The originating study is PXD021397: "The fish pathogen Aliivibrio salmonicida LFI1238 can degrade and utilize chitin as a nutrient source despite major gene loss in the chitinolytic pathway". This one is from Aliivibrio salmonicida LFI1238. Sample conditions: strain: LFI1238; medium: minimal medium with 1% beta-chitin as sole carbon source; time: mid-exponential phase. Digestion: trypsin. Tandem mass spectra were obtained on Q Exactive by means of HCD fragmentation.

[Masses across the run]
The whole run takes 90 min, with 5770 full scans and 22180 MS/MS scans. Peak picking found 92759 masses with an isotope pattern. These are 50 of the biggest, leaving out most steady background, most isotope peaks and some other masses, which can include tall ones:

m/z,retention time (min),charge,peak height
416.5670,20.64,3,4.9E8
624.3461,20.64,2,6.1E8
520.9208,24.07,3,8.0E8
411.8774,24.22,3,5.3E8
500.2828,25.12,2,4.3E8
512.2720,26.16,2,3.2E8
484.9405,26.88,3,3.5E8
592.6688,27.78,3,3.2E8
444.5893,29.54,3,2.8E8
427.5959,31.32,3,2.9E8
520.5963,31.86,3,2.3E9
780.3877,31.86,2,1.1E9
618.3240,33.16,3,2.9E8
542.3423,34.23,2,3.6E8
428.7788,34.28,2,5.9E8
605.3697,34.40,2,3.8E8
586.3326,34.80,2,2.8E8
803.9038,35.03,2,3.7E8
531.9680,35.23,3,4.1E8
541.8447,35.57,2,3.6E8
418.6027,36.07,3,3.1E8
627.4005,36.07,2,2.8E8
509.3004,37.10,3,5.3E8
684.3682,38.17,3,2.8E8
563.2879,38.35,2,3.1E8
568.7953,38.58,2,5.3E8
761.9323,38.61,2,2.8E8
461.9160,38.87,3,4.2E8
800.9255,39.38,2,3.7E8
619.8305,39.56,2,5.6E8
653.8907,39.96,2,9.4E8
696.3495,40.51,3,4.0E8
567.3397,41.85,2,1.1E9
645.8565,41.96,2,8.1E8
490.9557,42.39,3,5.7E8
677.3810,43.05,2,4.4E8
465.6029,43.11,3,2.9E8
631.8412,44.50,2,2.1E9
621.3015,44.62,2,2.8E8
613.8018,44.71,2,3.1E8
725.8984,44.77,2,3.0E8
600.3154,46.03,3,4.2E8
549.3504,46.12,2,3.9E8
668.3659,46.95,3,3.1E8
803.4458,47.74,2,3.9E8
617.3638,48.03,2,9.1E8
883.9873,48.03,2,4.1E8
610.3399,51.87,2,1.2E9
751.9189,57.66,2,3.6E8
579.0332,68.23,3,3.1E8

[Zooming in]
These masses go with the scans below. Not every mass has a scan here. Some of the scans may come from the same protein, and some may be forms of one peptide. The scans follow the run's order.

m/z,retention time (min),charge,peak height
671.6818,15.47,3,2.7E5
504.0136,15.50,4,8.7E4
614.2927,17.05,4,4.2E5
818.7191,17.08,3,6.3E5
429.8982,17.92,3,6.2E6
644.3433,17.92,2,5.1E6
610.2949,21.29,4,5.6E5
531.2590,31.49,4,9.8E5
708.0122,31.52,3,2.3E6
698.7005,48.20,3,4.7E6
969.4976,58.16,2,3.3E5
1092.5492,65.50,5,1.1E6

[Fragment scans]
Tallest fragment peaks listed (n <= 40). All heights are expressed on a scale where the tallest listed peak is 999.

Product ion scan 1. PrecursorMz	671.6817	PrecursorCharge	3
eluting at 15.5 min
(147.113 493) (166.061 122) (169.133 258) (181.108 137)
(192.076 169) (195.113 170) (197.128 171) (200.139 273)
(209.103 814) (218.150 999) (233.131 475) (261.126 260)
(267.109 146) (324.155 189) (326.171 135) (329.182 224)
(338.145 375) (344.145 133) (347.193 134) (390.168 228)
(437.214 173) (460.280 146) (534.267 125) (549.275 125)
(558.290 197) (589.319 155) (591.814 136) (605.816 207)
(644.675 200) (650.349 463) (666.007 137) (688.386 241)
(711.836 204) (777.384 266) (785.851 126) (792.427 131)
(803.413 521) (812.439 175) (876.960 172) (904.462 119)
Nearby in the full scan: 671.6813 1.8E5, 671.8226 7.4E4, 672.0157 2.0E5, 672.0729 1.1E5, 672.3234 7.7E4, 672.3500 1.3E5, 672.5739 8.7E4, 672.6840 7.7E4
Sequences that fit: {"M[Oxidation]LEHAKKENIDVEIEAK": "almost certain"}
Marked peaks: y1 147.113 | internal HA-CO 181.108 | b2-CH4SO 197.128 | y2-H2O 200.139 | internal HA 209.103 | y2 218.150 | a2 233.131 | b2 261.126 | internal EH 267.109 | b3-CH4SO 326.171 | y3-H2O 329.182 | internal EHA 338.145 | internal DVE 344.145 | y3 347.193 | b3 390.168 | y4 460.280 | b5-CH4SO 534.267 | b9++ 549.275 | y5 589.319 | b10++ 605.816 | p-CH4SO+++ 650.349 | p-NH3+++ 666.007 | y6 688.386 | b13++ 777.384 | y7 803.413 | y14++ 812.439 | y15++ 876.960

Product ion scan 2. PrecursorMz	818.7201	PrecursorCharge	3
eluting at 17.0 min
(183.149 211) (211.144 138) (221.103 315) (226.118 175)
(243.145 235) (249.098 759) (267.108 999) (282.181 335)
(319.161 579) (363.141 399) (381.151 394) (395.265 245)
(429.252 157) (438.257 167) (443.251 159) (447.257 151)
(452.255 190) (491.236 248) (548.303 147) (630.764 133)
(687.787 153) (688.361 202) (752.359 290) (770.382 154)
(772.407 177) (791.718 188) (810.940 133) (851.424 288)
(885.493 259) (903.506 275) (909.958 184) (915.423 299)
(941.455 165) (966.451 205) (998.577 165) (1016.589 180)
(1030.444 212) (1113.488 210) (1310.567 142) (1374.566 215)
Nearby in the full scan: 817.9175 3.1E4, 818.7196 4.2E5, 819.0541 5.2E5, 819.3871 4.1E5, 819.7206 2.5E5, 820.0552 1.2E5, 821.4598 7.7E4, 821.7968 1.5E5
Sequences that fit: {"EHNKPIALINMM[Dioxidation]DYGM[Oxidation]TKGDK": "about even", "EHNKPIALINM[Dioxidation]MDYGM[Oxidation]TKGDK": "about even"}
Marked peaks (top candidate): internal PI-CO 183.149 | internal PI 211.144 | internal NK 243.145 | b2-H2O 249.098 | b2 267.108 | internal PIA 282.181 | y3 319.161 | b3-H2O 363.141 | b3 381.151 | internal PIAL 395.265 | b8-H2O++ 443.251 | y4 447.257 | b8++ 452.255 | b4-H2O 491.236 | y5 548.303 | y7-CH4SO 688.361 | y7 752.359 | b7-H2O 772.407 | y8-CH4SO 851.424 | b8-H2O 885.493 | b8 903.506 | y8 915.423 | y9-CH4SO 966.451 | b9-H2O 998.577 | b9 1016.589 | y9 1030.444 | y12-CH4SO 1374.566

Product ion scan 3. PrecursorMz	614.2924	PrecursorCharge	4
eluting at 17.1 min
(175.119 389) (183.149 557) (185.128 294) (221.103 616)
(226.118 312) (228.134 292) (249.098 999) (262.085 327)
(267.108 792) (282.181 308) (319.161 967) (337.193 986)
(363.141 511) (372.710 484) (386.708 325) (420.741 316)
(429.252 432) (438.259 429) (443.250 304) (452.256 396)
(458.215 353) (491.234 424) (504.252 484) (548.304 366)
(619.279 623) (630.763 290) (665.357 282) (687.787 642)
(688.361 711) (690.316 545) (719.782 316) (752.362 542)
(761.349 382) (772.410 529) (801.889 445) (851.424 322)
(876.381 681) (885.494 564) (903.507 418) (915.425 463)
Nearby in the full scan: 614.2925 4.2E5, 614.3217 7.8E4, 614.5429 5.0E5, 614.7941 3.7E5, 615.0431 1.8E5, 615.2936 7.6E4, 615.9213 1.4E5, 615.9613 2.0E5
Sequences that fit: {"EHNKPIALINM[Dioxidation]MDYGM[Oxidation]TKGDK": "less likely", "EHNKPIALINMM[Dioxidation]DYGM[Oxidation]TKGDK": "less likely"}
Marked peaks (top candidate): internal IA 185.128 | internal IN 228.134 | b2-H2O 249.098 | b2 267.108 | internal PIA 282.181 | y3 319.161 | b3-H2O 363.141 | b7-H2O++ 386.708 | b8-H2O++ 443.250 | b8++ 452.256 | y8++ 458.215 | b4-H2O 491.234 | internal LINM[Dioxidation] 504.252 | y5 548.304 | y12-CH4SO++ 687.787 | y7-CH4SO 688.361 | y12++ 719.782 | y7 752.362 | b7-H2O 772.410 | y8-CH4SO 851.424 | b8-H2O 885.494 | b8 903.507 | y8 915.425

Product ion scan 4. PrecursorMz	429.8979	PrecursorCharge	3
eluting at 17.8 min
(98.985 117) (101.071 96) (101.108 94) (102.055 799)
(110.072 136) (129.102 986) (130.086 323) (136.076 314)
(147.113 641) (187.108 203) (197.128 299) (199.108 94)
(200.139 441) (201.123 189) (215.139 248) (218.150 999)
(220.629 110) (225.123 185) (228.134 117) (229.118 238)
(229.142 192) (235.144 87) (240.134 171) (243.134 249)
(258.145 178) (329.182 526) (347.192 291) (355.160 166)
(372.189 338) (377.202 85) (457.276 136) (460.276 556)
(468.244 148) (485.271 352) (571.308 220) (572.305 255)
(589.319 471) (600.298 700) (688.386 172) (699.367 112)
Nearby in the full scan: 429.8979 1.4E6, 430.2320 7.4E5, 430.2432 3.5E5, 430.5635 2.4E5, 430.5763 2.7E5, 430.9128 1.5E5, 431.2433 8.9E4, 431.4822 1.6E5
Against scan 1, the neutral mass is about 725.35 Da lighter. The peaks in common include that scan's y1, y2, y3, y4, y5 and y6.
Sequences that fit: {"KENIDVEIEAK": "almost certain"}
Marked peaks: a1 101.108 | imm. E 102.055 | y1-H2O 129.102 | y1-NH3 130.086 | y1 147.113 | y2-H2O 200.139 | y2-NH3 201.123 | internal EI-CO 215.139 | y2 218.150 | internal EI-H2O 225.123 | internal NI 228.134 | internal ID 229.118 | b2-H2O 240.134 | internal EI 243.134 | b2 258.145 | y3-H2O 329.182 | y3 347.192 | b3-NH3 355.160 | b3 372.189 | a4 457.276 | y4 460.276 | b4-NH3 468.244 | b4 485.271 | y5-H2O 571.308 | a5 572.305 | y5 589.319 | b5 600.298 | y6 688.386 | b6 699.367

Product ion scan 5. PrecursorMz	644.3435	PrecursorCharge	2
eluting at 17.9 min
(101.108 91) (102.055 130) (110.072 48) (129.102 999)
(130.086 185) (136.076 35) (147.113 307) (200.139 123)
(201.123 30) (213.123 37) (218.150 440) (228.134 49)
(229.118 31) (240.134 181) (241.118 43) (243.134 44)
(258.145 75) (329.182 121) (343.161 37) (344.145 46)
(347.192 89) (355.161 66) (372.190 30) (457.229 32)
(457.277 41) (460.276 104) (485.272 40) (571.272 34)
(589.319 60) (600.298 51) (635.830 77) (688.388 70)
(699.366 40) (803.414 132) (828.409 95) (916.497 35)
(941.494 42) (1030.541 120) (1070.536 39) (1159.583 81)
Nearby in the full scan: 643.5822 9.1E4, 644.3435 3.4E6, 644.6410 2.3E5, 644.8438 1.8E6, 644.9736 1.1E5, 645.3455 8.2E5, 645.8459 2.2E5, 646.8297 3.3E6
Same neutral mass as scan 4, in a different charge state and at about the same time. Recurring here: scan 4's b5, b6, y1, y2, y3, y4, y5 and y6.
Sequences that fit: {"KENIDVEIEAK": "almost certain"}
Marked peaks: a1 101.108 | imm. E 102.055 | y1-H2O 129.102 | y1-NH3 130.086 | y1 147.113 | y2-H2O 200.139 | y2-NH3 201.123 | y2 218.150 | internal NI 228.134 | internal ID 229.118 | b2-H2O 240.134 | b2-NH3 241.118 | internal EI 243.134 | b2 258.145 | y3-H2O 329.182 | internal NID 343.161 | internal DVE 344.145 | y3 347.192 | b3-NH3 355.161 | b3 372.190 | internal IDVE 457.229 | a4 457.277 | y4 460.276 | b4 485.272 | y5 589.319 | b5 600.298 | p-NH3++ 635.830 | y6 688.388 | b6 699.366 | y7 803.414 | b7 828.409 | y8 916.497 | b8 941.494 | y9 1030.541 | b9 1070.536 | y10 1159.583

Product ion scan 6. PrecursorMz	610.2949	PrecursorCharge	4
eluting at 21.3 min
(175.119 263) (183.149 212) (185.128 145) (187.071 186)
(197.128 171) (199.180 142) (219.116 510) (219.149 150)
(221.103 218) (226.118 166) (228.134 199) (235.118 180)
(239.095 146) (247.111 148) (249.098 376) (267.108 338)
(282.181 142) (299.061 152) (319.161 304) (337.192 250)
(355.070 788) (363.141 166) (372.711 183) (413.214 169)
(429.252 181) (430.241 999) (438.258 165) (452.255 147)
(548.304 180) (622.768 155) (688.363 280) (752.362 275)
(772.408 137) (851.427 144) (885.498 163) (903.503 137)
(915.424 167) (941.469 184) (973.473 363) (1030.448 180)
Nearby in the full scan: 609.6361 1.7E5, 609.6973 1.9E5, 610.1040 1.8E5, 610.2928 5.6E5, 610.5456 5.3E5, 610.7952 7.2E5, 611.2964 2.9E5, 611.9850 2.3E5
Sequences that fit: {"EHNKPIALINM[Oxidation]MDYGM[Oxidation]TKGDK": "about even", "EHNKPIALINMM[Oxidation]DYGM[Oxidation]TKGDK": "about even"}
Marked peaks (top candidate): b2-H2O 249.098 | b2 267.108 | internal PIA 282.181 | y3 319.161 | b3-H2O 363.141 | b8++ 452.255 | y5 548.304 | y7-CH4SO 688.363 | y7 752.362 | b7-H2O 772.408 | y8-CH4SO 851.427 | b8-H2O 885.498 | b8 903.503 | y8 915.424 | y9 1030.448

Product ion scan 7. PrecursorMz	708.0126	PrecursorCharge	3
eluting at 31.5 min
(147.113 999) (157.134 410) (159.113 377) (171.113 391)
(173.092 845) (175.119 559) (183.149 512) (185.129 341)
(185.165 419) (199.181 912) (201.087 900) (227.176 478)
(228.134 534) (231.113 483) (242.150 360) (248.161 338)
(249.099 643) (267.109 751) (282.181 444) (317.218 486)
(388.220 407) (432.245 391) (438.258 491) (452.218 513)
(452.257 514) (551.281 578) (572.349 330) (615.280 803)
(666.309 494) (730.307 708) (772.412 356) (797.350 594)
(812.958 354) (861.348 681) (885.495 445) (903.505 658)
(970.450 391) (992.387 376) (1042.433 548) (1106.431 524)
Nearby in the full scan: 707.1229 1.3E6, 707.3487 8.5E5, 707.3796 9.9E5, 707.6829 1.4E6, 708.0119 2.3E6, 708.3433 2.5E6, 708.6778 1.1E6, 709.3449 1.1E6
Sequences that fit: {"EHNKPIALINMMDYGM[Oxidation]TK": "almost certain"}
Marked peaks: y1 147.113 | y2 248.161 | b2-H2O 249.099 | b2 267.109 | internal PIA 282.181 | y4-CH4SO 388.220 | y4 452.218 | b8++ 452.257 | y5-CH4SO 551.281 | y5 615.280 | y6-CH4SO 666.309 | y6 730.307 | b7-H2O 772.412 | y7-CH4SO 797.350 | y7 861.348 | b8-H2O 885.495 | b8 903.505 | y8 992.387 | y9-CH4SO 1042.433 | y9 1106.431

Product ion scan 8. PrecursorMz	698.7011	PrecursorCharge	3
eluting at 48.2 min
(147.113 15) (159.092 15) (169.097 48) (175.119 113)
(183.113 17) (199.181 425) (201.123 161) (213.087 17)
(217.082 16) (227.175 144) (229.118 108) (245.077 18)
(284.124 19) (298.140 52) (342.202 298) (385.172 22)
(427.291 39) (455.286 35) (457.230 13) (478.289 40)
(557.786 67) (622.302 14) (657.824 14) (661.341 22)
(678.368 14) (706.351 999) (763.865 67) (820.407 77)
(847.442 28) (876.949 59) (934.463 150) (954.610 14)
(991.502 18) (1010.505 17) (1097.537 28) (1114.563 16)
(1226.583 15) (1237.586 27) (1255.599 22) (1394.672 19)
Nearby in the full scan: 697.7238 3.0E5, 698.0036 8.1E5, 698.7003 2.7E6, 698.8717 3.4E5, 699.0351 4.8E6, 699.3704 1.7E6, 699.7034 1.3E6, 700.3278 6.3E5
Sequences that fit: {"LIDILDPAESYSVAEFRR": "almost certain"}
Marked peaks: internal PA 169.097 | y1 175.119 | a2 199.181 | internal ID-CO 201.123 | internal DP 213.087 | internal ES 217.082 | b2 227.175 | internal ID 229.118 | internal DPA 284.124 | internal PAE 298.140 | b3 342.202 | internal PAES 385.172 | a4 427.291 | b4 455.286 | internal DILD 457.230 | y3 478.289 | y9++ 557.786 | y10++ 622.302 | y11++ 657.824 | y5-NH3 661.341 | y5 678.368 | y12++ 706.351 | y13++ 763.865 | y14++ 820.407 | y7-NH3 847.442 | y15++ 876.949 | y16++ 934.463 | y8-NH3 1010.505 | y9-NH3 1097.537 | y9 1114.563 | y10-NH3 1226.583 | y12-NH3 1394.672

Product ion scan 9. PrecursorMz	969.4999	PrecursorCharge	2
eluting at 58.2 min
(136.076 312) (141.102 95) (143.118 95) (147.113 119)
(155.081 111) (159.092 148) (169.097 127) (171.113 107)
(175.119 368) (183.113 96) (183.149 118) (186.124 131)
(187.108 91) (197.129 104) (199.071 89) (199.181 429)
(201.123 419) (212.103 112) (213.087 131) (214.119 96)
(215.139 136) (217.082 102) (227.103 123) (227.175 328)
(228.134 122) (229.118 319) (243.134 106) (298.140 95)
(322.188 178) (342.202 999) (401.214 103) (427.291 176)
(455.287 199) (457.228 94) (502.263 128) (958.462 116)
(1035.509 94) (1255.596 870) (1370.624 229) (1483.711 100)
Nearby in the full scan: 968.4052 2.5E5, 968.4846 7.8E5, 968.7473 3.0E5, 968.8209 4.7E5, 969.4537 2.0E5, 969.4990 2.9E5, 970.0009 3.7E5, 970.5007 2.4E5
Relative to scan 8, the neutral mass is about 156.10 Da lighter. The peaks in common include that scan's b2, b3, b4 and y1. Shifted by that mass: scan 8's y3 to 322.188 (y2 here), y9 to 958.462 (y8 here).
Sequences that fit: {"LIDILDPAESYSVAEFR": "almost certain"}
Marked peaks: imm. Y 136.076 | internal PA-CO 141.102 | internal VA-CO 143.118 | internal PA 169.097 | internal VA 171.113 | y1 175.119 | internal SV 187.108 | internal ES-H2O 199.071 | a2 199.181 | internal ID-CO 201.123 | internal DP 213.087 | internal ES 217.082 | b2 227.175 | internal ID 229.118 | internal PAE 298.140 | y2 322.188 | b3 342.202 | a4 427.291 | b4 455.287 | internal DILD 457.228 | y8 958.462 | y11 1255.596 | y12 1370.624 | y13 1483.711

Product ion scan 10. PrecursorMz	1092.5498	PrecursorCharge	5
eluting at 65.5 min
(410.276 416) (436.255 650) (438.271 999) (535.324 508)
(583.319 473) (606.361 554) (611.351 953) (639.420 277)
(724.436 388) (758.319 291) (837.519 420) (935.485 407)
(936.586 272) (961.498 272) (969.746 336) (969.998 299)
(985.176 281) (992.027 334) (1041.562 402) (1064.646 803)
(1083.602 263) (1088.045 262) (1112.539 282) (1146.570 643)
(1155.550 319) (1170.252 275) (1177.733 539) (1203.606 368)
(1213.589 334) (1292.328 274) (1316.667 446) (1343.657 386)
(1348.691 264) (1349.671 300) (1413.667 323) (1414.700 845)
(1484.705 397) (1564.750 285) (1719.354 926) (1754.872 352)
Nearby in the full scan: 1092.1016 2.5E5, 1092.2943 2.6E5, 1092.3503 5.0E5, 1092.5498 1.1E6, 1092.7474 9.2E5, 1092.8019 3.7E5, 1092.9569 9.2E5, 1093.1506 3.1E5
Sequences that fit: not identified

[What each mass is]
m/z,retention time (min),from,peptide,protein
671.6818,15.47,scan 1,M[Oxidation]LEHAKKENIDVEIEAK,"PTS system, Lactose/Cellobiose specific IIB subunit (B6EMG0)"
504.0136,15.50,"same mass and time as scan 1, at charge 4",M[Oxidation]LEHAKKENIDVEIEAK,"PTS system, Lactose/Cellobiose specific IIB subunit (B6EMG0)"
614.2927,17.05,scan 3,EHNKPIALINM[Dioxidation]MDYGM[Oxidation]TKGDK (only a guess),"PTS system, Lactose/Cellobiose specific IIB subunit (B6EMG0), if the peptide is right"
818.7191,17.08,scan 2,EHNKPIALINMM[Dioxidation]DYGM[Oxidation]TKGDK (site uncertain),"PTS system, Lactose/Cellobiose specific IIB subunit (B6EMG0)"
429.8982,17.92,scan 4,KENIDVEIEAK,"PTS system, Lactose/Cellobiose specific IIB subunit (B6EMG0)"
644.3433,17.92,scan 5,KENIDVEIEAK,"PTS system, Lactose/Cellobiose specific IIB subunit (B6EMG0)"
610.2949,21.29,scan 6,EHNKPIALINM[Oxidation]MDYGM[Oxidation]TKGDK (site uncertain),"PTS system, Lactose/Cellobiose specific IIB subunit (B6EMG0)"
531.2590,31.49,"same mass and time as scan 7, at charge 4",EHNKPIALINMMDYGM[Oxidation]TK,"PTS system, Lactose/Cellobiose specific IIB subunit (B6EMG0)"
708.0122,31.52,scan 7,EHNKPIALINMMDYGM[Oxidation]TK,"PTS system, Lactose/Cellobiose specific IIB subunit (B6EMG0)"
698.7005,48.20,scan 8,LIDILDPAESYSVAEFRR,miaA
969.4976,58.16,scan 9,LIDILDPAESYSVAEFR,miaA
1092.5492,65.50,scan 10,no label,-

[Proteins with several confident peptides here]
- Scans 1, 2, 4, 5, 6 and 7: 4 peptides of PTS system, Lactose/Cellobiose specific IIB subunit (VSAL_I1659, B6EMG0). These scans cover residues 21-37 and 71-91 of its 101 residues. Scan 3 may belong here too.
- Scans 8 and 9: 2 peptides of tRNA dimethylallyltransferase (miaA, B6EMQ8). These scans cover residues 65-82 of its 313 residues.